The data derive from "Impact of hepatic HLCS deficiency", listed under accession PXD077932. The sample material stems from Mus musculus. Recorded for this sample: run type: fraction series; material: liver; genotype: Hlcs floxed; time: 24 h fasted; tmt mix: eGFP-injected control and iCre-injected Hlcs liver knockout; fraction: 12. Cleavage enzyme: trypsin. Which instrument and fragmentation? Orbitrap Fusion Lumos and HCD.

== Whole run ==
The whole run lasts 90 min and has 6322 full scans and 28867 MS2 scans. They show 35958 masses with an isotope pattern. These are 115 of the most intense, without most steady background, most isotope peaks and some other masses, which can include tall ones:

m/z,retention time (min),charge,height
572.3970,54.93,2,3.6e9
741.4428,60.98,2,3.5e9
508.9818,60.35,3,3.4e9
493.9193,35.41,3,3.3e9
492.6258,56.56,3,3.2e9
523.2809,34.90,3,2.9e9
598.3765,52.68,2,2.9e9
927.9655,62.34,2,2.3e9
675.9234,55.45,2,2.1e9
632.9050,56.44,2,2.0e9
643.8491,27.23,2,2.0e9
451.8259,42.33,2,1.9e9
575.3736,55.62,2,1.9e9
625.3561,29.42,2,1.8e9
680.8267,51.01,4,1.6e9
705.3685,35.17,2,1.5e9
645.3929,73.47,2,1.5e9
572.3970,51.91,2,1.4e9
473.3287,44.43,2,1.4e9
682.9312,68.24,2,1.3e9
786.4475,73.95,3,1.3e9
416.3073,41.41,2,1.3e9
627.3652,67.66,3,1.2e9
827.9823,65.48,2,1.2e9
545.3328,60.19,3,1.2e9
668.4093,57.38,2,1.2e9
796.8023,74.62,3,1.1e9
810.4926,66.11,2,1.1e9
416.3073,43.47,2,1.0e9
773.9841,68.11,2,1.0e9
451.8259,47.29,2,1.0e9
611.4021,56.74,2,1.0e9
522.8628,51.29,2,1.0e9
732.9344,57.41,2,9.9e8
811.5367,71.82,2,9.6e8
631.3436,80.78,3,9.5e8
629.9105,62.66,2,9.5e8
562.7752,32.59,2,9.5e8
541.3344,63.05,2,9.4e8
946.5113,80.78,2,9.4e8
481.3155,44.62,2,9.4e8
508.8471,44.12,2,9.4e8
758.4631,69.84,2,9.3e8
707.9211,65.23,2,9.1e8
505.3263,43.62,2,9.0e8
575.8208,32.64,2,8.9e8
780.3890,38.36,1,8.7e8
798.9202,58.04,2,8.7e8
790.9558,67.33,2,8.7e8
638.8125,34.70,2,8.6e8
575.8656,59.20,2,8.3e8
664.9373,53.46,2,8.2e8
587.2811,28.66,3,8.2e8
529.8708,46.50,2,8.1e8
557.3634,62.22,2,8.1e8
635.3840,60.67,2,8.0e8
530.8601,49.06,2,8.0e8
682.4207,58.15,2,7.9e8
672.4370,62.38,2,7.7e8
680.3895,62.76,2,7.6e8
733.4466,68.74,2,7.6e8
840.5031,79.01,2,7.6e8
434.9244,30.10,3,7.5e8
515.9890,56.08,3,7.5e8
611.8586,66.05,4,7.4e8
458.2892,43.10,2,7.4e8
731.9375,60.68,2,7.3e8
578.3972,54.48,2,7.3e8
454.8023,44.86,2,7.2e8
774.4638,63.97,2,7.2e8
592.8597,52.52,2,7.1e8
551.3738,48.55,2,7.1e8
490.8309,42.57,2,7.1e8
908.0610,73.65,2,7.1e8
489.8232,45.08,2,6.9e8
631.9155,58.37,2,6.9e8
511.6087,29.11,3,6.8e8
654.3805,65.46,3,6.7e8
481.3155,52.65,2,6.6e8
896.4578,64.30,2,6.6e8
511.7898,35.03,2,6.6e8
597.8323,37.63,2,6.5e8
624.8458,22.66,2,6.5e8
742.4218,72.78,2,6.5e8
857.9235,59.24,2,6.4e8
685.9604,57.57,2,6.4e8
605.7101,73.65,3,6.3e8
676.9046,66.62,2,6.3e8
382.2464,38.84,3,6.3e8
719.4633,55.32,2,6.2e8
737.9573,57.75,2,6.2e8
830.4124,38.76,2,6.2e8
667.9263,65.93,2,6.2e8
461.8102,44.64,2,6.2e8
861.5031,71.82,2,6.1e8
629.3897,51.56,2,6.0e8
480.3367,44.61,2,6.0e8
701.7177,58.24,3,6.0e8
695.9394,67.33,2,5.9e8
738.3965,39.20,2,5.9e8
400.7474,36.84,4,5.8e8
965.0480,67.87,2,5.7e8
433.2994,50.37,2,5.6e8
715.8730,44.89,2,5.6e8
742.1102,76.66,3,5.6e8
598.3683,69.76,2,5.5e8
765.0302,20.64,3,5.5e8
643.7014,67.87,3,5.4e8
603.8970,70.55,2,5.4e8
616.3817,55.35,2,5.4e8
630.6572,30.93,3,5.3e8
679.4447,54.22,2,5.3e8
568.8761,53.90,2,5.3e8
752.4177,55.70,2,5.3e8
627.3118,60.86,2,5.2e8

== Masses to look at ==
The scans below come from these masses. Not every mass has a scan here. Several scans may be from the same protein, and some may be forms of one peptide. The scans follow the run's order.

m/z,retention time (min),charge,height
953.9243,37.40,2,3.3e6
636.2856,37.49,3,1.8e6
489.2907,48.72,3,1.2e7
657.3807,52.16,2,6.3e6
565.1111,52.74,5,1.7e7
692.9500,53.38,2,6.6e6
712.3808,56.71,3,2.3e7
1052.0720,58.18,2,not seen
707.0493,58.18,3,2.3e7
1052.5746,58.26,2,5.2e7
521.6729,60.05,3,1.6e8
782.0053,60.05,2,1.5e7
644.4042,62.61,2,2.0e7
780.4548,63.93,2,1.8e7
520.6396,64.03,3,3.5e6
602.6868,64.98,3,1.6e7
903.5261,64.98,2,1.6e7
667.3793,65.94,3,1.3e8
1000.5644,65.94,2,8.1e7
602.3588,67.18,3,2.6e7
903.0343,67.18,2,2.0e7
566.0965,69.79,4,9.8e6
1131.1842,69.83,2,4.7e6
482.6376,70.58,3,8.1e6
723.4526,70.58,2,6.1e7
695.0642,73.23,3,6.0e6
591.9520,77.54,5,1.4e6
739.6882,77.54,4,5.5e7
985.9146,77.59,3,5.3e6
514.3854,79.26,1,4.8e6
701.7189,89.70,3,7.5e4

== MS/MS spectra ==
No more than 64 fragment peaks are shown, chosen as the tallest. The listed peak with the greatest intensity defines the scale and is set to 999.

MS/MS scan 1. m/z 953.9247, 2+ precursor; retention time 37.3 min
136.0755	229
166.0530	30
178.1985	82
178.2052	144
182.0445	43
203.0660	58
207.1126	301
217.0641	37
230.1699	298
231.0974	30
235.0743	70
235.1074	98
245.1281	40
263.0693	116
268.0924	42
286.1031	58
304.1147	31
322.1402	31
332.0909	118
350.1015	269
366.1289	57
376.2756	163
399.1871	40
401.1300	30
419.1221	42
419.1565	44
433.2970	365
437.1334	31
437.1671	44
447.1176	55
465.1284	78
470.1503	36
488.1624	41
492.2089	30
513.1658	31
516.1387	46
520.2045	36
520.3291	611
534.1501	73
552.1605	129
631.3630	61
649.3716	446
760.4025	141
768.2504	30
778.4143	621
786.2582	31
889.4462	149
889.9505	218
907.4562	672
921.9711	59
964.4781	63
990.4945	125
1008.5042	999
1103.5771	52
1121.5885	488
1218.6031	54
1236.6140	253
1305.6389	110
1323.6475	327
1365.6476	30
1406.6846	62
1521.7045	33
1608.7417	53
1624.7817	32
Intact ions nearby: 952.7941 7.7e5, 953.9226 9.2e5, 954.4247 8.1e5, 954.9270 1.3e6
Sequences that fit:
- AYSDM(+15.99)SDLTEEESGK(+229.16) (99%)
Fragment assignments: 136.0755 -> immonium Y; 203.0660 -> internal SD; 207.1126 -> a(2); 217.0641 -> internal M(+15.99)S-H2O; 230.1699 -> cleaved tag; 231.0974 -> internal TE; 235.0743 -> internal M(+15.99)S; 235.1074 -> b(2); 263.0693 -> internal DM(+15.99); 322.1402 -> b(3); 332.0909 -> internal SDM(+15.99)-H2O; 350.1015 -> internal SDM(+15.99); 366.1289 -> internal YSD; 376.2756 -> y(1); 419.1565 -> b(4)-H2O; 433.2970 -> y(2); 437.1334 -> internal SDM(+15.99)S; 437.1671 -> b(4); 465.1284 -> internal DM(+15.99)SD; 513.1658 -> internal YSDM(+15.99); 520.2045 -> b(5)-CH4SO; 520.3291 -> y(3); 631.3630 -> y(4)-H2O; 649.3716 -> y(4); 760.4025 -> y(5)-H2O; 768.2504 -> b(7)-H2O; 778.4143 -> y(5); 786.2582 -> b(7); 889.4462 -> y(6)-H2O; 907.4562 -> y(6); 990.4945 -> y(7)-H2O; 1008.5042 -> y(7); 1103.5771 -> y(8)-H2O; 1121.5885 -> y(8); 1218.6031 -> y(9)-H2O; 1236.6140 -> y(9); 1305.6389 -> y(10)-H2O; 1323.6475 -> y(10); 1406.6846 -> y(11)-CH4SO; 1521.7045 -> y(12)-CH4SO; 1608.7417 -> y(13)-CH4SO

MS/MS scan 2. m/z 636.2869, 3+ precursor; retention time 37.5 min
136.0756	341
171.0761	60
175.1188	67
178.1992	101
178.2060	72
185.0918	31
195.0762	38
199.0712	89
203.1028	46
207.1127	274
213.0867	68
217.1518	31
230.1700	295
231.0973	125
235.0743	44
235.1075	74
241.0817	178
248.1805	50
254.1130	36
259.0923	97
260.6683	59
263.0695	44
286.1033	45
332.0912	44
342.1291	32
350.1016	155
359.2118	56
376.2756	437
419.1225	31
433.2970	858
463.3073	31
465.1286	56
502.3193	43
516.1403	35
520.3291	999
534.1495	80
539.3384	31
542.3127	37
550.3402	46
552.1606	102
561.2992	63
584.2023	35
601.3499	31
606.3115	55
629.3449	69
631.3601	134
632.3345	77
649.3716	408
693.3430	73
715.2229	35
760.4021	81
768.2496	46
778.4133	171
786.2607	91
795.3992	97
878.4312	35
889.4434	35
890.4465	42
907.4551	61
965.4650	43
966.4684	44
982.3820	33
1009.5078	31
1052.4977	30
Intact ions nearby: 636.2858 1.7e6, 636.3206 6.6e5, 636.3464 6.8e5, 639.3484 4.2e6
The same neutral mass as scan 1, at another charge and at about the same time. Recurring here: scan 1's b(2), b(7), y(1), y(2), y(3), y(4), y(5) and y(6).
Sequences that fit:
- AYSDM(+15.99)SDLTEEESGK(+229.16) (99%)
Fragment assignments: 136.0756 -> immonium Y; 203.1028 -> internal TE-CO; 207.1127 -> a(2); 213.0867 -> internal TE-H2O; 217.1518 -> y(2) 2+; 230.1700 -> cleaved tag; 231.0973 -> internal TE; 235.0743 -> internal M(+15.99)S; 235.1075 -> b(2); 241.0817 -> internal EE-H2O; 259.0923 -> internal EE; 260.6683 -> y(3) 2+; 263.0695 -> internal DM(+15.99); 332.0912 -> internal SDM(+15.99)-H2O; 350.1016 -> internal SDM(+15.99); 376.2756 -> y(1); 433.2970 -> y(2); 465.1286 -> internal DM(+15.99)SD; 502.3193 -> y(3)-H2O; 520.3291 -> y(3); 561.2992 -> y(8) 2+; 584.2023 -> b(5); 631.3601 -> y(4)-H2O; 649.3716 -> y(4); 760.4021 -> y(5)-H2O; 768.2496 -> b(7)-H2O; 778.4133 -> y(5); 786.2607 -> b(7); 889.4434 -> y(6)-H2O; 907.4551 -> y(6); 982.3820 -> b(9)-H2O

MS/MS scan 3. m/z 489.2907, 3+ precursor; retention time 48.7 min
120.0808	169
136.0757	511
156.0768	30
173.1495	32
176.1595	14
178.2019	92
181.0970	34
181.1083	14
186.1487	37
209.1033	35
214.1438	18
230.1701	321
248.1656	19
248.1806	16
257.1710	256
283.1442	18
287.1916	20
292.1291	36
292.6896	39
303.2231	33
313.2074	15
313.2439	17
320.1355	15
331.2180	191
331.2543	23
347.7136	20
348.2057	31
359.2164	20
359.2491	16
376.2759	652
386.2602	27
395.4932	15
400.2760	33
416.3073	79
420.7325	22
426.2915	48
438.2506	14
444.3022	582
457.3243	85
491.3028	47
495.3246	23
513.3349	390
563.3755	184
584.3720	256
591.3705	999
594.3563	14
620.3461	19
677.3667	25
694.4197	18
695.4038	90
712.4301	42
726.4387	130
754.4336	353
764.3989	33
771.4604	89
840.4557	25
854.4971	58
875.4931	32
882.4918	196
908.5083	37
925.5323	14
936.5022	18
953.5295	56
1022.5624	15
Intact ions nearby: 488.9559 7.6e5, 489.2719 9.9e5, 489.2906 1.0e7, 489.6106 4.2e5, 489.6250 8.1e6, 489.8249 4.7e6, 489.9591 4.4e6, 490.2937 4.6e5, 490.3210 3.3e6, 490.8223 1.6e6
Sequences that fit:
- (+229.16)-TLFYQAHK(+229.16) (99%)
Fragment assignments: 120.0808 -> immonium F; 136.0757 -> immonium Y; 181.1083 -> internal AH-CO; 209.1033 -> internal AH; 230.1701 -> cleaved tag; 257.1710 -> y(2) 2+; 292.1291 -> internal YQ; 292.6896 -> y(3) 2+; 303.2231 -> a(1); 331.2180 -> b(1); 348.2057 -> y(4)-NH3 2+; 359.2491 -> y(1)-NH3; 376.2759 -> y(1); 416.3073 -> a(2); 426.2915 -> b(2)-H2O; 438.2506 -> y(5) 2+; 444.3022 -> b(2); 495.3246 -> y(2)-H2O; 513.3349 -> y(2); 563.3755 -> a(3); 584.3720 -> y(3); 591.3705 -> b(3); 694.4197 -> y(4)-H2O; 695.4038 -> y(4)-NH3; 712.4301 -> y(4); 726.4387 -> a(4); 754.4336 -> b(4); 854.4971 -> a(5); 875.4931 -> y(5); 882.4918 -> b(5); 925.5323 -> a(6); 936.5022 -> b(6)-NH3; 953.5295 -> b(6); 1022.5624 -> y(6)

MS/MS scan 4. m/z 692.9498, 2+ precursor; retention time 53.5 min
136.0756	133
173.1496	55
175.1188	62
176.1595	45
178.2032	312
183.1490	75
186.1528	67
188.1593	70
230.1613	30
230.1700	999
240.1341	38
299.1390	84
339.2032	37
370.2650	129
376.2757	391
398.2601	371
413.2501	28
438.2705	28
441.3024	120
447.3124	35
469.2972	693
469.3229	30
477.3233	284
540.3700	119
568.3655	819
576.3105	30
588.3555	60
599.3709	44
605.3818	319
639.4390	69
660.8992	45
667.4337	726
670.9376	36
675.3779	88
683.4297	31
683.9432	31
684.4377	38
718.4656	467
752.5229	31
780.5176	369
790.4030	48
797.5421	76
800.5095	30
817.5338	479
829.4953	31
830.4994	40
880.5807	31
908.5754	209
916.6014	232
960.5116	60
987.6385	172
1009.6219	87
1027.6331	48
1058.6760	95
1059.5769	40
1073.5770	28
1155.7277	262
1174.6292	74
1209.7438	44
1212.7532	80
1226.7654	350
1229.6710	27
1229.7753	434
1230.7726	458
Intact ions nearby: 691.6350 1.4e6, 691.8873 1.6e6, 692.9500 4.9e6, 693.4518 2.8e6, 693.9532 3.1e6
Sequences that fit:
- (+229.16)-PAAVVLQTK(+229.16) (99%)
Fragment assignments: 230.1700 -> cleaved tag; 370.2650 -> a(2); 376.2757 -> y(1); 398.2601 -> b(2); 441.3024 -> a(3); 469.2972 -> b(3); 477.3233 -> y(2); 540.3700 -> a(4); 568.3655 -> b(4); 588.3555 -> y(3)-NH3; 605.3818 -> y(3); 639.4390 -> a(5); 667.4337 -> b(5); 683.9432 -> precursor-H2O 2+; 684.4377 -> precursor-NH3 2+; 718.4656 -> y(4); 752.5229 -> a(6); 780.5176 -> b(6); 800.5095 -> y(5)-NH3; 817.5338 -> y(5); 880.5807 -> a(7); 908.5754 -> b(7); 916.6014 -> y(6); 987.6385 -> y(7); 1009.6219 -> b(8); 1058.6760 -> y(8)

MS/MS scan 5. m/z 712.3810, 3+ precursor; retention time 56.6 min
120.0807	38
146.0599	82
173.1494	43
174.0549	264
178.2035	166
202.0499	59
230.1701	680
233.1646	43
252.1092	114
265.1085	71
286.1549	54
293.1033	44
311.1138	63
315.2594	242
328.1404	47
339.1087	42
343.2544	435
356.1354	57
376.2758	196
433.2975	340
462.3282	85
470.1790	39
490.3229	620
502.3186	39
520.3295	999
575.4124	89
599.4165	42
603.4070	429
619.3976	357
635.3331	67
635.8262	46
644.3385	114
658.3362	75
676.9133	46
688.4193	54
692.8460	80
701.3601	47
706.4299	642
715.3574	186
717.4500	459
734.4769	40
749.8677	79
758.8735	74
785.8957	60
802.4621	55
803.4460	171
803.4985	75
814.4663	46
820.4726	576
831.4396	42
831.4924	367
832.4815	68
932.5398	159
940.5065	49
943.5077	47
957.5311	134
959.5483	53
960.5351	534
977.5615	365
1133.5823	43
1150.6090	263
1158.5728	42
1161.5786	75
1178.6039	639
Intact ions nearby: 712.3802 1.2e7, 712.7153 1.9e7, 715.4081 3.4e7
Sequences that fit:
- (+229.16)-IFINNEW(+31.99)HNSVSGK(+229.16) (90%)
Fragment assignments: 120.0807 -> immonium F; 230.1701 -> cleaved tag; 252.1092 -> internal HN; 315.2594 -> a(1); 328.1404 -> internal W(+31.99)H-CO; 343.2544 -> b(1); 356.1354 -> internal W(+31.99)H; 376.2758 -> y(1); 433.2975 -> y(2); 462.3282 -> a(2); 470.1790 -> internal W(+31.99)HN; 490.3229 -> b(2); 502.3186 -> y(3)-H2O; 520.3295 -> y(3); 575.4124 -> a(3); 603.4070 -> b(3); 619.3976 -> y(4); 658.3362 -> b(8) 2+; 688.4193 -> y(5)-H2O; 706.4299 -> y(5); 715.3574 -> b(9) 2+; 717.4500 -> b(4); 749.8677 -> b(10)-H2O 2+; 758.8735 -> b(10) 2+; 802.4621 -> y(6)-H2O; 803.4460 -> y(6)-NH3; 803.4985 -> a(5); 814.4663 -> b(5)-NH3; 820.4726 -> y(6); 831.4924 -> b(5); 932.5398 -> a(6); 940.5065 -> y(7)-NH3; 943.5077 -> b(6)-NH3; 957.5311 -> y(7); 960.5351 -> b(6); 1150.6090 -> a(7); 1158.5728 -> y(8)-NH3; 1161.5786 -> b(7)-NH3; 1178.6039 -> b(7)

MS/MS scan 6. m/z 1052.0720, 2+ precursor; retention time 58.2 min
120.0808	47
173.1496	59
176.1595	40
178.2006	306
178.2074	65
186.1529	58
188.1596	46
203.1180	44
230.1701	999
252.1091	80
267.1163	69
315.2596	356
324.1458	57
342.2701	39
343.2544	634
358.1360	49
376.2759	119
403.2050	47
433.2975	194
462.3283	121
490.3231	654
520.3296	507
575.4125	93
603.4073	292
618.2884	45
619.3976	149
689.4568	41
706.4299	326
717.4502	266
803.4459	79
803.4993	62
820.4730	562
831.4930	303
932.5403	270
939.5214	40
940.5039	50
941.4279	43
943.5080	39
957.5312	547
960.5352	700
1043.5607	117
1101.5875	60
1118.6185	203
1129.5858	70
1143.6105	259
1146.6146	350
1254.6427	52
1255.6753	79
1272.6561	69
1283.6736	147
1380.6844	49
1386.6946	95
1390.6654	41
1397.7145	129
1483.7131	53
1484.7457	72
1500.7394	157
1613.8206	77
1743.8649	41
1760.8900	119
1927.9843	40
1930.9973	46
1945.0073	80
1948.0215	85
Relative to scan 5, the neutral mass is about 31.99 Da lighter. Shared peaks include that scan's b(6), y(1), y(2), y(3), y(4), y(5), y(6) and y(7). Moved by the same mass: that scan's b(7) to 1146.6146.
Sequences that fit:
- (+229.16)-IFINNEWHNSVSGK(+229.16) (99%)
Fragment assignments: 120.0808 -> immonium F; 230.1701 -> cleaved tag; 252.1091 -> internal HN; 315.2596 -> a(1); 324.1458 -> internal WH; 343.2544 -> b(1); 358.1360 -> internal NNE; 376.2759 -> y(1); 433.2975 -> y(2); 462.3283 -> a(2); 490.3231 -> b(2); 520.3296 -> y(3); 575.4125 -> a(3); 603.4073 -> b(3); 619.3976 -> y(4); 689.4568 -> a(4); 706.4299 -> y(5); 717.4502 -> b(4); 803.4459 -> y(6)-NH3; 803.4993 -> a(5); 820.4730 -> y(6); 831.4930 -> b(5); 932.5403 -> a(6); 939.5214 -> y(7)-H2O; 940.5039 -> y(7)-NH3; 943.5080 -> b(6)-NH3; 957.5312 -> y(7); 960.5352 -> b(6); 1043.5607 -> precursor-NH3 2+; 1118.6185 -> a(7); 1129.5858 -> b(7)-NH3; 1143.6105 -> y(8); 1146.6146 -> b(7); 1254.6427 -> y(9)-H2O; 1255.6753 -> a(8); 1272.6561 -> y(9); 1283.6736 -> b(8); 1380.6844 -> b(9)-NH3; 1386.6946 -> y(10); 1397.7145 -> b(9); 1483.7131 -> y(11)-NH3; 1484.7457 -> b(10); 1500.7394 -> y(11); 1613.8206 -> y(12); 1743.8649 -> y(13)-NH3; 1760.8900 -> y(13)

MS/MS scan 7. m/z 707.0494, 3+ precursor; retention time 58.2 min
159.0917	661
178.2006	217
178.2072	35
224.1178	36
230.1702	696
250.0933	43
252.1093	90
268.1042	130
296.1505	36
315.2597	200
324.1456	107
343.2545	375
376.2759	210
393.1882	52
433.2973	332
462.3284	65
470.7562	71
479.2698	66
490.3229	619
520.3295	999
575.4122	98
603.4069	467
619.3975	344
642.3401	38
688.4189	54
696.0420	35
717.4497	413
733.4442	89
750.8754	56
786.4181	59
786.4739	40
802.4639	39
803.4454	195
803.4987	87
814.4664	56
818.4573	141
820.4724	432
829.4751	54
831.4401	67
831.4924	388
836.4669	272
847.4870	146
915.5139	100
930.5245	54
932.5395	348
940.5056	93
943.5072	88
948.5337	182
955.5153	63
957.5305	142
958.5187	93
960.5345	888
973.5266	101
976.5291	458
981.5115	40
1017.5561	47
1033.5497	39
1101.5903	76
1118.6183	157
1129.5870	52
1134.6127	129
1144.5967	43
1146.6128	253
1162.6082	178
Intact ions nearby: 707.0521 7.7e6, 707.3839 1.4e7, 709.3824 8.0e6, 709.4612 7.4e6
Relative to scan 6, this peptide measures about 16.00 Da heavier. Shared peaks include scan 6's b(5), b(6), y(1), y(2), y(3), y(4), y(6) and y(7). Shifted by that mass: that scan's b(7) to 1162.6082.
Sequences that fit:
- (+229.16)-IFINNEW(+15.99)HNSVSGK(+229.16) (70%)
Fragment assignments: 159.0917 -> immonium W; 230.1702 -> cleaved tag; 252.1093 -> internal HN; 315.2597 -> a(1); 343.2545 -> b(1); 376.2759 -> y(1); 433.2973 -> y(2); 462.3284 -> a(2); 470.7562 -> y(7)-NH3 2+; 479.2698 -> y(7) 2+; 490.3229 -> b(2); 520.3295 -> y(3); 575.4122 -> a(3); 603.4069 -> b(3); 619.3975 -> y(4); 688.4189 -> y(5)-H2O; 717.4497 -> b(4); 750.8754 -> b(10) 2+; 802.4639 -> y(6)-H2O; 803.4454 -> y(6)-NH3; 803.4987 -> a(5); 814.4664 -> b(5)-NH3; 820.4724 -> y(6); 831.4924 -> b(5); 932.5395 -> a(6); 940.5056 -> y(7)-NH3; 943.5072 -> b(6)-NH3; 957.5305 -> y(7); 960.5345 -> b(6); 1134.6127 -> a(7); 1144.5967 -> b(7)-H2O; 1162.6082 -> b(7)

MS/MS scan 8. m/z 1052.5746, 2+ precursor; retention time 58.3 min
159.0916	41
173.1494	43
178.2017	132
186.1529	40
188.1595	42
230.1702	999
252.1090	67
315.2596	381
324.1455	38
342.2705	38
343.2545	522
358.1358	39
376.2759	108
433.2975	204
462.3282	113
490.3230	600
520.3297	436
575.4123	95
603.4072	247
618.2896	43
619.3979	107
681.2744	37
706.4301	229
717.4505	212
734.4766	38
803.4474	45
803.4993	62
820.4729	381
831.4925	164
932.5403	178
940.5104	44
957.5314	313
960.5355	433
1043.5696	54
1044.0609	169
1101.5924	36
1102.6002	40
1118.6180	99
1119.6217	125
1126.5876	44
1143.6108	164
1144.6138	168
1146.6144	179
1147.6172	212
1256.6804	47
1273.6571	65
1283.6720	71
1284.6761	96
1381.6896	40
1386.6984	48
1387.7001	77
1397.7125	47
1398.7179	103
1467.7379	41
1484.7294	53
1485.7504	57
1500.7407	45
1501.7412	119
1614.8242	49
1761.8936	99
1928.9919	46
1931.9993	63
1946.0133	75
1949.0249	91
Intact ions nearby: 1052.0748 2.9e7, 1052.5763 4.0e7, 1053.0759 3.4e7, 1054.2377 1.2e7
Sequences that fit:
- (+229.16)-IFINNEWHNSVSGK(+229.16) as its M+1 isotope (99%)
Fragment assignments: 159.0916 -> immonium W; 230.1702 -> cleaved tag; 252.1090 -> internal HN; 315.2596 -> a(1); 324.1455 -> internal WH; 343.2545 -> b(1); 358.1358 -> internal NNE; 376.2759 -> y(1); 433.2975 -> y(2); 462.3282 -> a(2); 490.3230 -> b(2); 520.3297 -> y(3); 575.4123 -> a(3); 603.4072 -> b(3); 619.3979 -> y(4); 706.4301 -> y(5); 717.4505 -> b(4); 803.4474 -> y(6)-NH3; 803.4993 -> a(5); 820.4729 -> y(6); 831.4925 -> b(5); 932.5403 -> a(6); 940.5104 -> y(7)-NH3; 957.5314 -> y(7); 960.5355 -> b(6); 1043.5696 -> precursor-NH3 2+; 1118.6180 -> a(7); 1119.6217 -> a(7) M+1; 1126.5876 -> y(8)-NH3; 1143.6108 -> y(8); 1144.6138 -> y(8) M+1; 1146.6144 -> b(7); 1147.6172 -> b(7) M+1; 1283.6720 -> b(8); 1284.6761 -> b(8) M+1; 1386.6984 -> y(10); 1387.7001 -> y(10) M+1; 1397.7125 -> b(9); 1398.7179 -> b(9) M+1; 1500.7407 -> y(11); 1501.7412 -> y(11) M+1

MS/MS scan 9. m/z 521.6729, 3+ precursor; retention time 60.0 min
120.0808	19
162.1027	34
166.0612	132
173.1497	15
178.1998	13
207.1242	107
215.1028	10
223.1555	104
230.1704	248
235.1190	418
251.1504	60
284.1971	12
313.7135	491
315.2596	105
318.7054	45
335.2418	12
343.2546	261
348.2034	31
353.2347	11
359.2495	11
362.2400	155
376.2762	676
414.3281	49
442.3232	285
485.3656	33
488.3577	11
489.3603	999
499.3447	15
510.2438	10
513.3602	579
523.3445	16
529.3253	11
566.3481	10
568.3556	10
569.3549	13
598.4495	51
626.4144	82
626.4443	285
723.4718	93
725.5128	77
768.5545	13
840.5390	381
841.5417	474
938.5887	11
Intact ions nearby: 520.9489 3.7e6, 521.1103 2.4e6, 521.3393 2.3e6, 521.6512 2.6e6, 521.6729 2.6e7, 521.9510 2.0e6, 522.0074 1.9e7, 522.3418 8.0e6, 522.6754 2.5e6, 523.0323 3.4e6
Sequences that fit:
- (+229.16)-LVAIVDPHIK(+229.16) (99%)
Fragment assignments: 207.1242 -> internal PH-CO; 215.1028 -> internal VD; 223.1555 -> internal HI-CO; 230.1704 -> cleaved tag; 235.1190 -> internal PH; 251.1504 -> internal HI; 284.1971 -> internal VAI; 313.7135 -> y(3) 2+; 315.2596 -> a(1); 343.2546 -> b(1); 348.2034 -> internal PHI; 359.2495 -> y(1)-NH3; 362.2400 -> y(4) 2+; 376.2762 -> y(1); 414.3281 -> a(2); 442.3232 -> b(2); 485.3656 -> a(3); 489.3603 -> y(2); 513.3602 -> b(3); 598.4495 -> a(4); 626.4144 -> y(3); 626.4443 -> b(4); 723.4718 -> y(4); 725.5128 -> b(5); 840.5390 -> b(6)

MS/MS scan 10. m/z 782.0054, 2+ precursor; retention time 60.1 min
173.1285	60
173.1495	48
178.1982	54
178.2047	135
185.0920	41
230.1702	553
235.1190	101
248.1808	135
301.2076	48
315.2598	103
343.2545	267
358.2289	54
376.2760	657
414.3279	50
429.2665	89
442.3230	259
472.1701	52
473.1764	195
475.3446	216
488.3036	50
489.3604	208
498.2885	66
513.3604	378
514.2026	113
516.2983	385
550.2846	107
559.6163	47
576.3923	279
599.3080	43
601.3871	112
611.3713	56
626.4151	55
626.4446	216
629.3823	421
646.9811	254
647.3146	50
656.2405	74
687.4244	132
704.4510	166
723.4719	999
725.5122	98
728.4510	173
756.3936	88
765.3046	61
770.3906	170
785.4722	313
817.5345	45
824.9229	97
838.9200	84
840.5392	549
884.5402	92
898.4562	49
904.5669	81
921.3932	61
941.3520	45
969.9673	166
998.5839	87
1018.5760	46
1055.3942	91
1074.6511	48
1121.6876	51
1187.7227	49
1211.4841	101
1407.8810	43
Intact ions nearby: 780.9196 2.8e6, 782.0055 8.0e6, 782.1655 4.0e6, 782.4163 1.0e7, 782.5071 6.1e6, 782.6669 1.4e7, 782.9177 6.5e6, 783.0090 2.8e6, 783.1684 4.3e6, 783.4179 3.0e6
Same neutral mass as scan 9, in a different charge state and at about the same time. Recurring here: that scan's b(3), b(4), b(5), b(6), y(1), y(2), y(3) and y(4).
Sequences that fit:
- (+229.16)-LVAIVDPHIK(+229.16) (99%)
Fragment assignments: 230.1702 -> cleaved tag; 315.2598 -> a(1); 343.2545 -> b(1); 376.2760 -> y(1); 414.3279 -> a(2); 442.3230 -> b(2); 489.3604 -> y(2); 513.3604 -> b(3); 626.4151 -> y(3); 626.4446 -> b(4); 723.4719 -> y(4); 725.5122 -> b(5); 840.5392 -> b(6); 1074.6511 -> b(8); 1121.6876 -> y(8)

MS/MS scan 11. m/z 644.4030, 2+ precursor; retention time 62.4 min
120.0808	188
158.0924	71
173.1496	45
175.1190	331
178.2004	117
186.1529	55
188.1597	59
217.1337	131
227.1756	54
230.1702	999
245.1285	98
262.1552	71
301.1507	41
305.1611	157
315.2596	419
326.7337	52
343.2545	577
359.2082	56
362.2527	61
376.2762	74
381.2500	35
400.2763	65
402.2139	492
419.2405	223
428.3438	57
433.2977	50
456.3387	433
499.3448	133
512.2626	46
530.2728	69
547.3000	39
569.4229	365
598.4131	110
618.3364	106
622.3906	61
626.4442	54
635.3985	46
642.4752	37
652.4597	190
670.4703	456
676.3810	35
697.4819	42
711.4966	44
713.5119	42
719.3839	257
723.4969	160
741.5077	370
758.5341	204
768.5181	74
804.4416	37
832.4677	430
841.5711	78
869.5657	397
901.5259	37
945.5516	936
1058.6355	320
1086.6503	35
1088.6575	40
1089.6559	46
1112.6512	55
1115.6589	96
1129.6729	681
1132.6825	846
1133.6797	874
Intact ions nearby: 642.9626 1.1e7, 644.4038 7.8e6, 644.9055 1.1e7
Sequences that fit:
- (+229.16)-IILTAQPFR (99%)
Fragment assignments: 120.0808 -> immonium F; 158.0924 -> y(1)-NH3; 175.1190 -> y(1); 217.1337 -> internal PF-CO; 227.1756 -> internal IL; 230.1702 -> cleaved tag; 245.1285 -> internal PF; 301.1507 -> internal TAQ; 305.1611 -> y(2)-NH3; 315.2596 -> a(1); 343.2545 -> b(1); 402.2139 -> y(3)-NH3; 419.2405 -> y(3); 428.3438 -> a(2); 456.3387 -> b(2); 530.2728 -> y(4)-NH3; 547.3000 -> y(4); 569.4229 -> b(3); 618.3364 -> y(5); 635.3985 -> precursor-H2O 2+; 642.4752 -> a(4); 652.4597 -> b(4)-H2O; 670.4703 -> b(4); 713.5119 -> a(5); 719.3839 -> y(6); 723.4969 -> b(5)-H2O; 741.5077 -> b(5); 832.4677 -> y(7); 841.5711 -> a(6); 869.5657 -> b(6); 945.5516 -> y(8)

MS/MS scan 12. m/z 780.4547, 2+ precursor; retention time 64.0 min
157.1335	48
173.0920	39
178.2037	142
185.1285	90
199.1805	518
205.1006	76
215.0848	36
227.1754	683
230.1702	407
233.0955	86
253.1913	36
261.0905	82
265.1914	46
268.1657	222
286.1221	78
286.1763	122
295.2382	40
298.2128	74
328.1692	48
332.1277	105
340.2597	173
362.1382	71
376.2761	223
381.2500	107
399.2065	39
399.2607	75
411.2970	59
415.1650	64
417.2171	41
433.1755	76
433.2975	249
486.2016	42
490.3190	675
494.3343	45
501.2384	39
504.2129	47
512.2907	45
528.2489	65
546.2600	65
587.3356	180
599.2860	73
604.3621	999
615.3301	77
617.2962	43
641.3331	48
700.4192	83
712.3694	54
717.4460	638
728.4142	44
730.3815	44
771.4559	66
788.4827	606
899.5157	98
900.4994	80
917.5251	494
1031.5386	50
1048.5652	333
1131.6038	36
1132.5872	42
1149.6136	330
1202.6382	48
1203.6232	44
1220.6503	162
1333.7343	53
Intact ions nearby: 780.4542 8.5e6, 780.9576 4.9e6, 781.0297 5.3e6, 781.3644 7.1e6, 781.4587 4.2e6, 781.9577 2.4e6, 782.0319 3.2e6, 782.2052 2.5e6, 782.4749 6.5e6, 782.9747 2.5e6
Sequences that fit:
- LLLATMEALNGGK(+229.16) (99%)
Fragment assignments: 157.1335 -> internal LA-CO; 173.0920 -> internal AT; 185.1285 -> internal LA; 199.1805 -> a(2); 205.1006 -> internal TM-CO; 215.0848 -> internal TM-H2O; 227.1754 -> b(2); 230.1702 -> cleaved tag; 233.0955 -> internal TM; 261.0905 -> internal ME; 268.1657 -> internal LAT-H2O; 286.1763 -> internal LAT; 298.2128 -> internal LLA; 332.1277 -> internal MEA; 340.2597 -> b(3); 362.1382 -> internal TME; 376.2761 -> y(1); 399.2607 -> internal LLAT; 411.2970 -> b(4); 417.2171 -> internal LATM; 433.1755 -> internal ATME; 433.2975 -> y(2); 490.3190 -> y(3); 494.3343 -> b(5)-H2O; 587.3356 -> y(4)-NH3; 604.3621 -> y(4); 700.4192 -> y(5)-NH3; 717.4460 -> y(5); 771.4559 -> precursor-H2O 2+; 788.4827 -> y(6); 899.5157 -> y(7)-H2O; 900.4994 -> y(7)-NH3; 917.5251 -> y(7); 1031.5386 -> y(8)-NH3; 1048.5652 -> y(8); 1131.6038 -> y(9)-H2O; 1132.5872 -> y(9)-NH3; 1149.6136 -> y(9); 1202.6382 -> y(10)-H2O; 1203.6232 -> y(10)-NH3; 1220.6503 -> y(10); 1333.7343 -> y(11)

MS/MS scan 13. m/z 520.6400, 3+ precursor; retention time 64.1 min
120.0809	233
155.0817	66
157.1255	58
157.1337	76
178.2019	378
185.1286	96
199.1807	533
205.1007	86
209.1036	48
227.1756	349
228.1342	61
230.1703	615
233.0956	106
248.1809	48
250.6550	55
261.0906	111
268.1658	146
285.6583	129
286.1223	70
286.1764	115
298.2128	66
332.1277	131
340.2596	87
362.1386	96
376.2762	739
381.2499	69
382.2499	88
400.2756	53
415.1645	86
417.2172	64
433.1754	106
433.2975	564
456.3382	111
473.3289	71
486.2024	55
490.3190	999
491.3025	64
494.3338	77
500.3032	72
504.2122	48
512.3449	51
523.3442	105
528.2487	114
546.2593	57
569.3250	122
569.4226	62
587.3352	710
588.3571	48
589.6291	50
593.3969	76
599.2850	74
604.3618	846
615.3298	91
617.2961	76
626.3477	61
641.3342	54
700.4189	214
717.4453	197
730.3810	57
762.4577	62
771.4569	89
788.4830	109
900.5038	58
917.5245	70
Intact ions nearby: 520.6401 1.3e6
Same neutral mass as scan 12, at another charge and at about the same time. Recurring here: that scan's b(3), y(1), y(2), y(3), y(4), y(5), y(6) and y(7).
Sequences that fit:
- LLLATMEALNGGK(+229.16) (99%)
Fragment assignments: 157.1337 -> internal LA-CO; 185.1286 -> internal LA; 199.1807 -> a(2); 205.1007 -> internal TM-CO; 227.1756 -> b(2); 228.1342 -> internal LN; 230.1703 -> cleaved tag; 233.0956 -> internal TM; 261.0906 -> internal ME; 268.1658 -> internal LAT-H2O; 286.1764 -> internal LAT; 298.2128 -> internal LLA; 332.1277 -> internal MEA; 340.2596 -> b(3); 362.1386 -> internal TME; 376.2762 -> y(1); 417.2172 -> internal LATM; 433.1754 -> internal ATME; 433.2975 -> y(2); 490.3190 -> y(3); 494.3338 -> b(5)-H2O; 512.3449 -> b(5); 587.3352 -> y(4)-NH3; 604.3618 -> y(4); 700.4189 -> y(5)-NH3; 717.4453 -> y(5); 771.4569 -> y(6)-NH3; 788.4830 -> y(6); 900.5038 -> y(7)-NH3; 917.5245 -> y(7)

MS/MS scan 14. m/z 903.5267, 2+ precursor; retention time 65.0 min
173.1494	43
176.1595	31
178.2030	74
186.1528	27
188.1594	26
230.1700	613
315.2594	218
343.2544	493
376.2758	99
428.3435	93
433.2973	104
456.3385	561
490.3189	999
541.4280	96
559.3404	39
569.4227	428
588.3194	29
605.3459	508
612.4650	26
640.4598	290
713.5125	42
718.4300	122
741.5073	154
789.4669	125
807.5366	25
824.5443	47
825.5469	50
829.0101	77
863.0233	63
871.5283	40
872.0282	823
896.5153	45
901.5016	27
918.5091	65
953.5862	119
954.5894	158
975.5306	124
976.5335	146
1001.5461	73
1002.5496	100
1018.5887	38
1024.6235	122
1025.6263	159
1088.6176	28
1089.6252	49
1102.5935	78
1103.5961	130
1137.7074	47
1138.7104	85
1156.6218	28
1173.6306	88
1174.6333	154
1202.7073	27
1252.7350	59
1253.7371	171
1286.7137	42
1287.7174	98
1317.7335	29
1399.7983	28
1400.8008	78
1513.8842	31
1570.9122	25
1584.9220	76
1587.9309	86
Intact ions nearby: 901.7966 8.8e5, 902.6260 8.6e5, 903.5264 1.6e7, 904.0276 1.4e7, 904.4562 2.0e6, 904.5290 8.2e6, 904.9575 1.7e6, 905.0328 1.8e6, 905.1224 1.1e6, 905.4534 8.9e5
Against scan 13, this peptide measures about 246.14 Da heavier. Recurring here: that scan's y(1), y(2) and y(3).
Sequences that fit:
- (+229.16)-LLLATM(+15.99)EALN(+0.98)GGK(+229.16) (99%)
Fragment assignments: 230.1700 -> cleaved tag; 315.2594 -> a(1); 343.2544 -> b(1); 376.2758 -> y(1); 428.3435 -> a(2); 433.2973 -> y(2); 456.3385 -> b(2); 490.3189 -> y(3); 541.4280 -> a(3); 569.4227 -> b(3); 588.3194 -> y(4)-NH3; 605.3459 -> y(4); 612.4650 -> a(4); 640.4598 -> b(4); 713.5125 -> a(5); 718.4300 -> y(5); 741.5073 -> b(5); 789.4669 -> y(6); 824.5443 -> b(6)-CH4SO; 871.5283 -> precursor-CH4SO 2+; 918.5091 -> y(7); 953.5862 -> b(7)-CH4SO; 1001.5461 -> y(8)-CH4SO; 1024.6235 -> b(8)-CH4SO; 1088.6176 -> b(8); 1102.5935 -> y(9)-CH4SO; 1137.7074 -> b(9)-CH4SO; 1173.6306 -> y(10)-CH4SO; 1252.7350 -> b(10)-CH4SO; 1286.7137 -> y(11)-CH4SO; 1399.7983 -> y(12)-CH4SO

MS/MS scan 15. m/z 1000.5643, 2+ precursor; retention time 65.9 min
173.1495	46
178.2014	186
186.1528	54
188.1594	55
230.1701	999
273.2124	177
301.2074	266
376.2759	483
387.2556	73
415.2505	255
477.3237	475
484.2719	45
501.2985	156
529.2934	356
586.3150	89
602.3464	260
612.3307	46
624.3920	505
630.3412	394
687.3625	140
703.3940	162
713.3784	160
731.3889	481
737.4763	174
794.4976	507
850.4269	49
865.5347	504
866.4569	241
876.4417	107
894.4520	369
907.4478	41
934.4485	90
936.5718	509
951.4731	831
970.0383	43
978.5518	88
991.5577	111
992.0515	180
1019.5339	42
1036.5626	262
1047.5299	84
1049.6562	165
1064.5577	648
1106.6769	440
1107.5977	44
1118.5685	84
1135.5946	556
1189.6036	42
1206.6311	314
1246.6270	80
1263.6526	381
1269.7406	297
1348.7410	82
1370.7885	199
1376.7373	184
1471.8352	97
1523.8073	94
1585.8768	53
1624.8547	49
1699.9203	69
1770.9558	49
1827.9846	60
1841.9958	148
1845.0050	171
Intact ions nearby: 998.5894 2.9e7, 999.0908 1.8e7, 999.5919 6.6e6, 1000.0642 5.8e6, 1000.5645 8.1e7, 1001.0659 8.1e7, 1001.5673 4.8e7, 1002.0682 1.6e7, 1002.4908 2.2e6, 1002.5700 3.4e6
Sequences that fit:
- (+229.16)-ANNTTYGLAAGLFTK(+229.16) (99%)
Fragment assignments: 230.1701 -> cleaved tag; 273.2124 -> a(1); 301.2074 -> b(1); 376.2759 -> y(1); 387.2556 -> a(2); 415.2505 -> b(2); 477.3237 -> y(2); 501.2985 -> a(3); 529.2934 -> b(3); 602.3464 -> a(4); 612.3307 -> b(4)-H2O; 624.3920 -> y(3); 630.3412 -> b(4); 703.3940 -> a(5); 713.3784 -> b(5)-H2O; 731.3889 -> b(5); 737.4763 -> y(4); 794.4976 -> y(5); 865.5347 -> y(6); 866.4569 -> a(6); 876.4417 -> b(6)-H2O; 894.4520 -> b(6); 934.4485 -> b(7)-NH3; 936.5718 -> y(7); 951.4731 -> b(7); 991.5577 -> precursor-H2O 2+; 992.0515 -> precursor-NH3 2+; 1036.5626 -> a(8); 1047.5299 -> b(8)-NH3; 1049.6562 -> y(8); 1064.5577 -> b(8); 1106.6769 -> y(9); 1107.5977 -> a(9); 1118.5685 -> b(9)-NH3; 1135.5946 -> b(9); 1189.6036 -> b(10)-NH3; 1206.6311 -> b(10); 1246.6270 -> b(11)-NH3; 1263.6526 -> b(11); 1269.7406 -> y(10); 1348.7410 -> a(12); 1370.7885 -> y(11); 1376.7373 -> b(12); 1471.8352 -> y(12); 1523.8073 -> b(13); 1585.8768 -> y(13); 1624.8547 -> b(14); 1699.9203 -> y(14)

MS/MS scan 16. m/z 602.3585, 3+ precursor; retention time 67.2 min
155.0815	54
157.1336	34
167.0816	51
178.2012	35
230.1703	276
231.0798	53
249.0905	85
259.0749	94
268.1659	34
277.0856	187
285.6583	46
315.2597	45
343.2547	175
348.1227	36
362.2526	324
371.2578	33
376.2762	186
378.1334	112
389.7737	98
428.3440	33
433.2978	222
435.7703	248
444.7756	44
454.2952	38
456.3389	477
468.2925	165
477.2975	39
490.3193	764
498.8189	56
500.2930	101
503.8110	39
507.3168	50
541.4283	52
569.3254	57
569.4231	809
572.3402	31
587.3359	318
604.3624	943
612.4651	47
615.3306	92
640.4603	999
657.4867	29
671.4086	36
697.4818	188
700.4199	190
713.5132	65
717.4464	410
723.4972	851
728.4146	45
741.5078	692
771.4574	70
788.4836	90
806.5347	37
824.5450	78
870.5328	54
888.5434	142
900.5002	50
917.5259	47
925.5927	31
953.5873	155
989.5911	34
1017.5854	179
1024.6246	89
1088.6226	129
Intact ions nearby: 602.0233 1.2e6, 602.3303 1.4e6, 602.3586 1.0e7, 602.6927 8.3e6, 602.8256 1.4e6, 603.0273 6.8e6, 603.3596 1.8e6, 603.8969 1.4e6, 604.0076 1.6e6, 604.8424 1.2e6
Relative to scan 14, the neutral mass is about 0.99 Da lighter. The peaks in common include scan 14's b(2), b(3), b(4), b(5), b(8), y(1), y(2) and y(3). Shifted by that mass: scan 14's y(4) to 604.3624, y(5) to 717.4464, y(6) to 788.4836, y(7) to 917.5259.
Sequences that fit:
- (+229.16)-LLLATM(+15.99)EALNGGK(+229.16) (99%)
Fragment assignments: 230.1703 -> cleaved tag; 231.0798 -> internal TM(+15.99)-H2O; 249.0905 -> internal TM(+15.99); 259.0749 -> internal M(+15.99)E-H2O; 277.0856 -> internal M(+15.99)E; 315.2597 -> a(1); 343.2547 -> b(1); 348.1227 -> internal M(+15.99)EA; 376.2762 -> y(1); 378.1334 -> internal TM(+15.99)E; 428.3440 -> a(2); 433.2978 -> y(2); 456.3389 -> b(2); 490.3193 -> y(3); 541.4283 -> a(3); 569.4231 -> b(3); 587.3359 -> y(4)-NH3; 604.3624 -> y(4); 612.4651 -> a(4); 640.4603 -> b(4); 700.4199 -> y(5)-NH3; 713.5132 -> a(5); 717.4464 -> y(5); 723.4972 -> b(5)-H2O; 741.5078 -> b(5); 771.4574 -> y(6)-NH3; 788.4836 -> y(6); 824.5450 -> b(6)-CH4SO; 870.5328 -> b(6)-H2O; 888.5434 -> b(6); 900.5002 -> y(7)-NH3; 917.5259 -> y(7); 953.5873 -> b(7)-CH4SO; 989.5911 -> a(7); 1017.5854 -> b(7); 1024.6246 -> b(8)-CH4SO; 1088.6226 -> b(8)

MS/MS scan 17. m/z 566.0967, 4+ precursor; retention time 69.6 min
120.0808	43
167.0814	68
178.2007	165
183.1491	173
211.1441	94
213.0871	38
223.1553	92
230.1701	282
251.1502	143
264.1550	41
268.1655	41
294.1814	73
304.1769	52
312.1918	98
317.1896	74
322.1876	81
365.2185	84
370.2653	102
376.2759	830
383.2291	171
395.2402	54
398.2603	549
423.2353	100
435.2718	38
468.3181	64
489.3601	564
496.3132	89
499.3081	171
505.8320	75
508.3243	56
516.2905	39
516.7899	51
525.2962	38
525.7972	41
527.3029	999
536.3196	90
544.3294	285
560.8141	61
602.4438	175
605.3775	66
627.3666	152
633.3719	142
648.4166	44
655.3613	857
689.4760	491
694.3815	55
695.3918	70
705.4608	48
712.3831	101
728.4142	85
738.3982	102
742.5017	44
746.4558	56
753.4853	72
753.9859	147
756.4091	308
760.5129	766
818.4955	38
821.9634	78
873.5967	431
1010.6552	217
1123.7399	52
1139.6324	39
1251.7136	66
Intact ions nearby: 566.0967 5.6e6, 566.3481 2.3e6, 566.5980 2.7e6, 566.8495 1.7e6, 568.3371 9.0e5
Sequences that fit:
- (+229.16)-PAEQTPLTALHLASLIK(+229.16) (99%)
Fragment assignments: 183.1491 -> internal PL-CO; 211.1441 -> internal PL; 223.1553 -> internal LH-CO; 230.1701 -> cleaved tag; 251.1502 -> internal LH; 294.1814 -> internal TPL-H2O; 312.1918 -> internal TPL; 322.1876 -> internal ALH; 370.2653 -> a(2); 376.2759 -> y(1); 383.2291 -> internal PLTA; 398.2603 -> b(2); 423.2353 -> internal TALH; 435.2718 -> internal ALHL; 489.3601 -> y(2); 496.3132 -> internal PLTAL; 499.3081 -> a(3); 505.8320 -> y(7) 2+; 527.3029 -> b(3); 602.4438 -> y(3); 627.3666 -> a(4); 633.3719 -> internal PLTALH; 648.4166 -> y(10) 2+; 655.3613 -> b(4); 689.4760 -> y(4); 728.4142 -> a(5); 738.3982 -> b(5)-H2O; 742.5017 -> y(5)-H2O; 753.4853 -> y(12) 2+; 756.4091 -> b(5); 760.5129 -> y(5); 873.5967 -> y(6); 1010.6552 -> y(7); 1123.7399 -> y(8); 1251.7136 -> b(10)

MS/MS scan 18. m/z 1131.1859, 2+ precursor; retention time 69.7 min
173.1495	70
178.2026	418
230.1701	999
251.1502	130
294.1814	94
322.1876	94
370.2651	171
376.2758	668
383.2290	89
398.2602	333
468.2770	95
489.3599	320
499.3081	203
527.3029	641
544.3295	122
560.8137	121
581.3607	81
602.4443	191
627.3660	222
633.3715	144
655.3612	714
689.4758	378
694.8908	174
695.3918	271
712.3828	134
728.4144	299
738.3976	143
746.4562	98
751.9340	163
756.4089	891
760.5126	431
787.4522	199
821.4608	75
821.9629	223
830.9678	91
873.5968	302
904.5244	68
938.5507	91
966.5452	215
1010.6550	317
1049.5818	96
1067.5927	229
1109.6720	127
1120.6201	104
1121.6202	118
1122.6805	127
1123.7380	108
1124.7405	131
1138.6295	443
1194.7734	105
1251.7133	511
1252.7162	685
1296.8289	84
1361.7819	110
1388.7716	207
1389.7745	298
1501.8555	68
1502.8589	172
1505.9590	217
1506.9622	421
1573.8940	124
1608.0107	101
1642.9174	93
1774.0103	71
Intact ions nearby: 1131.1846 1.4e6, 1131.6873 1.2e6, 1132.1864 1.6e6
The same neutral mass as scan 17, in a different charge state and at about the same time. The peaks in common include that scan's y(1), y(2), y(3), y(4), y(5), y(6), y(7) and y(8).
Sequences that fit:
- (+229.16)-PAEQTPLTALHLASLIK(+229.16) (99%)
Fragment assignments: 230.1701 -> cleaved tag; 251.1502 -> internal LH; 322.1876 -> internal ALH; 370.2651 -> a(2); 376.2758 -> y(1); 383.2290 -> internal PLTA; 398.2602 -> b(2); 489.3599 -> y(2); 499.3081 -> a(3); 527.3029 -> b(3); 602.4443 -> y(3); 627.3660 -> a(4); 633.3715 -> internal PLTALH; 655.3612 -> b(4); 689.4758 -> y(4); 694.8908 -> b(11) 2+; 695.3918 -> b(11) 2+ M+1; 728.4144 -> a(5); 738.3976 -> b(5)-H2O; 756.4089 -> b(5); 760.5126 -> y(5); 821.4608 -> b(14)-H2O 2+; 873.5968 -> y(6); 938.5507 -> a(7); 966.5452 -> b(7); 1010.6550 -> y(7); 1049.5818 -> b(8)-H2O; 1067.5927 -> b(8); 1120.6201 -> b(9)-H2O; 1121.6202 -> b(9)-H2O M+1; 1122.6805 -> precursor-NH3 2+; 1123.7380 -> y(8); 1124.7405 -> y(8) M+1; 1138.6295 -> b(9); 1194.7734 -> y(9); 1251.7133 -> b(10); 1252.7162 -> b(10) M+1; 1388.7716 -> b(11); 1389.7745 -> b(11) M+1; 1501.8555 -> b(12); 1505.9590 -> y(12)

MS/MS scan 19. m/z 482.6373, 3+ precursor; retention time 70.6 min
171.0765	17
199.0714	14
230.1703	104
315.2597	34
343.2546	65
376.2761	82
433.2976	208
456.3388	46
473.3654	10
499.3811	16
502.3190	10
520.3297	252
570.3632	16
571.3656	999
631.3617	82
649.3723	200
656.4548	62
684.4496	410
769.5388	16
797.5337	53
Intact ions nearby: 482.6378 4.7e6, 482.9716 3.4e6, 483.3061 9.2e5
Sequences that fit:
- (+229.16)-ILDLIESGK(+229.16) (99%)
Fragment assignments: 230.1703 -> cleaved tag; 315.2597 -> a(1); 343.2546 -> b(1); 376.2761 -> y(1); 433.2976 -> y(2); 456.3388 -> b(2); 502.3190 -> y(3)-H2O; 520.3297 -> y(3); 571.3656 -> b(3); 631.3617 -> y(4)-H2O; 649.3723 -> y(4); 656.4548 -> a(4); 684.4496 -> b(4); 769.5388 -> a(5); 797.5337 -> b(5)

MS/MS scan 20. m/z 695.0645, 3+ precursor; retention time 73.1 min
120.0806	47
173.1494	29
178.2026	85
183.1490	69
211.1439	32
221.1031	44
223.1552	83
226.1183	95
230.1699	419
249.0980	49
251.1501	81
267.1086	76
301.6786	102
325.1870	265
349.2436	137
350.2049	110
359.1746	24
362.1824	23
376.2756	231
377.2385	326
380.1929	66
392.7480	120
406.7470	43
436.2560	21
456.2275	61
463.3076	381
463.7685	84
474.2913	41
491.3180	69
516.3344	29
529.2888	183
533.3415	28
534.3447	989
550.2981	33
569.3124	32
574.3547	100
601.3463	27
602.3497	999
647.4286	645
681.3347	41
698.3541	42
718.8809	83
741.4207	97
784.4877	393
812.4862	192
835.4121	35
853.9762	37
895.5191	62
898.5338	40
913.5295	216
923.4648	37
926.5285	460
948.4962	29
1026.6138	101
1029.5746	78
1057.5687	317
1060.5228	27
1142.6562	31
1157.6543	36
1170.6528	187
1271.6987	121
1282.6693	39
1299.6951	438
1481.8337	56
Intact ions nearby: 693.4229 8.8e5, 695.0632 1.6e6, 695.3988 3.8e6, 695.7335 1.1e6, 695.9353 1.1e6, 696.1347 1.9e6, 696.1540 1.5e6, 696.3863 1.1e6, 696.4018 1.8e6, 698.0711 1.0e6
Sequences that fit:
- (+229.16)-FPQPLNMLEHLASK(+229.16) (99%)
Fragment assignments: 120.0806 -> immonium F; 183.1490 -> internal PL-CO; 211.1439 -> internal PL; 223.1552 -> y(2)-H2O 2+; 226.1183 -> internal PQ; 230.1699 -> cleaved tag; 249.0980 -> internal EH-H2O; 251.1501 -> internal HL; 267.1086 -> internal EH; 325.1870 -> internal PLN; 349.2436 -> a(1); 359.1746 -> internal LNM; 362.1824 -> internal LEH-H2O; 376.2756 -> y(1); 377.2385 -> b(1); 380.1929 -> internal LEH; 392.7480 -> y(5) 2+; 436.2560 -> internal PQPL; 456.2275 -> internal PLNM; 463.3076 -> y(2); 474.2913 -> b(2); 516.3344 -> y(3)-H2O; 534.3447 -> y(3); 550.2981 -> internal PQPLN; 569.3124 -> internal PLNML; 574.3547 -> a(3); 602.3497 -> b(3); 647.4286 -> y(4); 681.3347 -> internal PQPLNM; 698.3541 -> internal PLNMLE; 718.8809 -> b(10) 2+; 741.4207 -> y(11) 2+; 784.4877 -> y(5); 812.4862 -> b(5); 853.9762 -> y(13) 2+; 895.5191 -> y(6)-H2O; 898.5338 -> a(6); 913.5295 -> y(6); 926.5285 -> b(6); 1026.6138 -> y(7); 1029.5746 -> a(7); 1057.5687 -> b(7); 1142.6562 -> a(8); 1157.6543 -> y(8); 1170.6528 -> b(8); 1271.6987 -> y(9); 1282.6693 -> b(9)-NH3; 1299.6951 -> b(9); 1481.8337 -> y(11)

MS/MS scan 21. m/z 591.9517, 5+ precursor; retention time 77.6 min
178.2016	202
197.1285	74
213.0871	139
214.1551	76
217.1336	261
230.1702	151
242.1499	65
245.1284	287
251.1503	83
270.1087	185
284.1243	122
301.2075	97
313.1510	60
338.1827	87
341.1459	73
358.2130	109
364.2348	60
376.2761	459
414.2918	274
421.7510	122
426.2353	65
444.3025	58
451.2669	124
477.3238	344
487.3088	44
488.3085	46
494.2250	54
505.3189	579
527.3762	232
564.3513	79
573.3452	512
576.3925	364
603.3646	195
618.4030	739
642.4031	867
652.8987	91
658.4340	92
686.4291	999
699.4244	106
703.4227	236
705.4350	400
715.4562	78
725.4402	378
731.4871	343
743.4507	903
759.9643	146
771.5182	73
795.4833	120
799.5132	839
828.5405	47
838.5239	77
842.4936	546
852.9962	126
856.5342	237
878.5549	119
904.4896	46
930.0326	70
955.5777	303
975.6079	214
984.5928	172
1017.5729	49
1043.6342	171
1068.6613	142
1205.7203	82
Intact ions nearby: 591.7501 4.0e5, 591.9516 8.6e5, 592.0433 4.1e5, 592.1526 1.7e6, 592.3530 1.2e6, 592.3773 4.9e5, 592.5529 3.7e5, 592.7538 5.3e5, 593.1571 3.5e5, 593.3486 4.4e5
Sequences that fit:
- (+229.16)-ALLDTLQLGPDALTVHLIHEVTK(+229.16) (99%)
Fragment assignments: 213.0871 -> internal PD; 214.1551 -> internal LQ-CO; 230.1702 -> cleaved tag; 242.1499 -> internal LQ; 251.1503 -> internal HL; 270.1087 -> internal GPD; 284.1243 -> internal PDA; 301.2075 -> b(1); 338.1827 -> internal TVH; 341.1459 -> internal GPDA; 364.2348 -> internal HLI; 376.2761 -> y(1); 414.2918 -> b(2); 421.7510 -> y(5) 2+; 451.2669 -> internal LTVH; 477.3238 -> y(2); 527.3762 -> b(3); 576.3925 -> y(3); 603.3646 -> y(8) 2+; 642.4031 -> b(4); 652.8987 -> y(9) 2+; 703.4227 -> y(10) 2+; 705.4350 -> y(4); 715.4562 -> a(5); 725.4402 -> b(5)-H2O; 743.4507 -> b(5); 759.9643 -> y(11) 2+; 795.4833 -> y(12) 2+; 828.5405 -> a(6); 838.5239 -> b(6)-H2O; 842.4936 -> y(5); 852.9962 -> y(13) 2+; 856.5342 -> b(6); 930.0326 -> y(15) 2+; 955.5777 -> y(6); 984.5928 -> b(7); 1068.6613 -> y(7); 1205.7203 -> y(8)

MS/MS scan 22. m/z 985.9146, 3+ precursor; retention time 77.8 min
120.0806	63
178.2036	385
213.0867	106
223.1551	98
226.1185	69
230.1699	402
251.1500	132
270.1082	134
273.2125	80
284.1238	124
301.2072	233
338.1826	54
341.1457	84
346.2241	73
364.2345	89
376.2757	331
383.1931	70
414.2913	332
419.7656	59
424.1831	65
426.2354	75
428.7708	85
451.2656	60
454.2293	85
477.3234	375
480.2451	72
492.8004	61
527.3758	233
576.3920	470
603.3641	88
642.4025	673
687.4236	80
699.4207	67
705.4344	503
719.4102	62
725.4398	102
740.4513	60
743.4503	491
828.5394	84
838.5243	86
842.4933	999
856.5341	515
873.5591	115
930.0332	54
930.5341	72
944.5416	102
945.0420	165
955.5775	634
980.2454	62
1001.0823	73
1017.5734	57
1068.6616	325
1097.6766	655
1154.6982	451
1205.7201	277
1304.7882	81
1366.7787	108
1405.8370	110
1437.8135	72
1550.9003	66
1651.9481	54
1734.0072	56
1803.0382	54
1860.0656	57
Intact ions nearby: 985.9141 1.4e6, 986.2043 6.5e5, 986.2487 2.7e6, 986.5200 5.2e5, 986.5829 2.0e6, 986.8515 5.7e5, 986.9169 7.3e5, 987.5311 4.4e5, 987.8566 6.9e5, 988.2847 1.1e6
The same neutral mass as scan 21, in a different charge state and at about the same time. Recurring here: that scan's y(3), y(4), y(5), y(6), y(7), y(8), y(8) 2+ and y(15) 2+.
Sequences that fit:
- (+229.16)-ALLDTLQLGPDALTVHLIHEVTK(+229.16) (99%)
Fragment assignments: 213.0867 -> internal PD; 223.1551 -> internal HL-CO; 230.1699 -> cleaved tag; 251.1500 -> internal HL; 270.1082 -> internal GPD; 273.2125 -> a(1); 284.1238 -> internal PDA; 301.2072 -> b(1); 338.1826 -> internal TVH; 341.1457 -> internal GPDA; 364.2345 -> internal HLI; 376.2757 -> y(1); 383.1931 -> internal LGPD; 414.2913 -> b(2); 451.2656 -> internal LTVH; 477.3234 -> y(2); 527.3758 -> b(3); 576.3920 -> y(3); 603.3641 -> y(8) 2+; 642.4025 -> b(4); 687.4236 -> y(4)-H2O; 705.4344 -> y(4); 725.4398 -> b(5)-H2O; 743.4503 -> b(5); 828.5394 -> a(6); 838.5243 -> b(6)-H2O; 842.4933 -> y(5); 856.5341 -> b(6); 930.0332 -> y(15) 2+; 930.5341 -> y(15) 2+ M+1; 944.5416 -> b(16) 2+; 945.0420 -> b(16) 2+ M+1; 955.5775 -> y(6); 980.2454 -> precursor-NH3 3+; 1001.0823 -> b(17) 2+; 1068.6616 -> y(7); 1097.6766 -> b(8); 1154.6982 -> b(9); 1205.7201 -> y(8); 1304.7882 -> y(9); 1366.7787 -> b(11); 1405.8370 -> y(10); 1437.8135 -> b(12); 1550.9003 -> b(13); 1651.9481 -> b(14)

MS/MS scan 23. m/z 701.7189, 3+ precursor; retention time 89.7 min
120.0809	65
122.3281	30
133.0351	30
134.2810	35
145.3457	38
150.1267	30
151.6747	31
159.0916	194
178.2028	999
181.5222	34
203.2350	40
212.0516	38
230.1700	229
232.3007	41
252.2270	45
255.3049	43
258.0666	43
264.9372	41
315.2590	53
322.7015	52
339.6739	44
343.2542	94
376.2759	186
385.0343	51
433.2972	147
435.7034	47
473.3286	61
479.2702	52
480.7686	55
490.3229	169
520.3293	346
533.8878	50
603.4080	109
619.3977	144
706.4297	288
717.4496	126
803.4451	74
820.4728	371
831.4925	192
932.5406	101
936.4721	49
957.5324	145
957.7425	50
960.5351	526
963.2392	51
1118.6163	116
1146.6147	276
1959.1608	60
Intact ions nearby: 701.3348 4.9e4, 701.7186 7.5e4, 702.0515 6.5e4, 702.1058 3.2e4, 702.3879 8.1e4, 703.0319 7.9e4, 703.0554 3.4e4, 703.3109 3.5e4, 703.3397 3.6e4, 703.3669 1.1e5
Same neutral mass as scan 6, in a different charge state, but 32 min later. The peaks in common include that scan's b(7), y(1), y(2), y(3), y(4), y(5), y(6) and y(7).
Sequences that fit:
- (+229.16)-IFINNEWHNSVSGK(+229.16) (99%)
Fragment assignments: 120.0809 -> immonium F; 159.0916 -> immonium W; 230.1700 -> cleaved tag; 315.2590 -> a(1); 343.2542 -> b(1); 376.2759 -> y(1); 433.2972 -> y(2); 479.2702 -> y(7) 2+; 490.3229 -> b(2); 520.3293 -> y(3); 603.4080 -> b(3); 619.3977 -> y(4); 706.4297 -> y(5); 717.4496 -> b(4); 803.4451 -> y(6)-NH3; 820.4728 -> y(6); 831.4925 -> b(5); 932.5406 -> a(6); 957.5324 -> y(7); 960.5351 -> b(6); 1118.6163 -> a(7); 1146.6147 -> b(7)

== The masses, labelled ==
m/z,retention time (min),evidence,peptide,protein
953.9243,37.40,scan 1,AYSDM(+15.99)SDLTEEESGK(+229.16),Rmdn3
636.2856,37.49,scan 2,AYSDM(+15.99)SDLTEEESGK(+229.16),Rmdn3
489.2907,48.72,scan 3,(+229.16)-TLFYQAHK(+229.16),Ganab
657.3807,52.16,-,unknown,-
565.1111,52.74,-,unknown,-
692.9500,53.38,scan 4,(+229.16)-PAAVVLQTK(+229.16),Ganab
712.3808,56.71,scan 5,(+229.16)-IFINNEW(+31.99)HNSVSGK(+229.16),Aldh1a1
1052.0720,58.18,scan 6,(+229.16)-IFINNEWHNSVSGK(+229.16),Aldh1a1
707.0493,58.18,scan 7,(+229.16)-IFINNEW(+15.99)HNSVSGK(+229.16) (uncertain),"Aldh1a1, if the peptide is right"
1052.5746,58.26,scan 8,(+229.16)-IFINNEWHNSVSGK(+229.16) as its M+1 isotope,Aldh1a1
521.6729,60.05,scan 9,(+229.16)-LVAIVDPHIK(+229.16),Ganab
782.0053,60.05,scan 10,(+229.16)-LVAIVDPHIK(+229.16),Ganab
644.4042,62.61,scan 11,(+229.16)-IILTAQPFR,Ganab
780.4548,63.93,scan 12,LLLATMEALNGGK(+229.16),Aldh1a1
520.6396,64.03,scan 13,LLLATMEALNGGK(+229.16),Aldh1a1
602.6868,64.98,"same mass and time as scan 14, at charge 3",(+229.16)-LLLATM(+15.99)EALN(+0.98)GGK(+229.16),Aldh1a1
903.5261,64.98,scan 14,(+229.16)-LLLATM(+15.99)EALN(+0.98)GGK(+229.16),Aldh1a1
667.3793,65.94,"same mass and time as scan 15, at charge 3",(+229.16)-ANNTTYGLAAGLFTK(+229.16),Aldh1a1
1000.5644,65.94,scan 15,(+229.16)-ANNTTYGLAAGLFTK(+229.16),Aldh1a1
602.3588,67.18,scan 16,(+229.16)-LLLATM(+15.99)EALNGGK(+229.16),Aldh1a1
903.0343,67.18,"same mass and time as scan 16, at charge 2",(+229.16)-LLLATM(+15.99)EALNGGK(+229.16),Aldh1a1
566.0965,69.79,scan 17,(+229.16)-PAEQTPLTALHLASLIK(+229.16),Aldh1a1
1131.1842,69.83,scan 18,(+229.16)-PAEQTPLTALHLASLIK(+229.16),Aldh1a1
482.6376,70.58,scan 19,(+229.16)-ILDLIESGK(+229.16),Aldh1a1
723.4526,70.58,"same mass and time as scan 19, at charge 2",(+229.16)-ILDLIESGK(+229.16),Aldh1a1
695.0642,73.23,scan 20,(+229.16)-FPQPLNMLEHLASK(+229.16),Ganab
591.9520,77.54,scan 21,(+229.16)-ALLDTLQLGPDALTVHLIHEVTK(+229.16),Ganab
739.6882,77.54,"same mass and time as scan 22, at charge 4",(+229.16)-ALLDTLQLGPDALTVHLIHEVTK(+229.16),Ganab
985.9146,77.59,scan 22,(+229.16)-ALLDTLQLGPDALTVHLIHEVTK(+229.16),Ganab
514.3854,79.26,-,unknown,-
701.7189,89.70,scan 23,(+229.16)-IFINNEWHNSVSGK(+229.16),Aldh1a1

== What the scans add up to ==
- Scans 3, 4, 9, 10, 11, 20, 21 and 22: 6 peptides of Neutral alpha-glucosidase AB (Ganab, Q8BHN3). These scans cover residues 62-84, 149-157, 446-459, 463-472, 713-720 and 900-908 of its 944 residues.
- Scans 5, 6, 8, 12, 13, 14, 15, 16, 17, 18, 19 and 23: 5 peptides of Aldehyde dehydrogenase 1A1 (Aldh1a1, P24549). These scans cover residues 23-36, 101-113, 194-210, 354-362 and 421-435 of its 501 residues. Scan 7 may belong here too.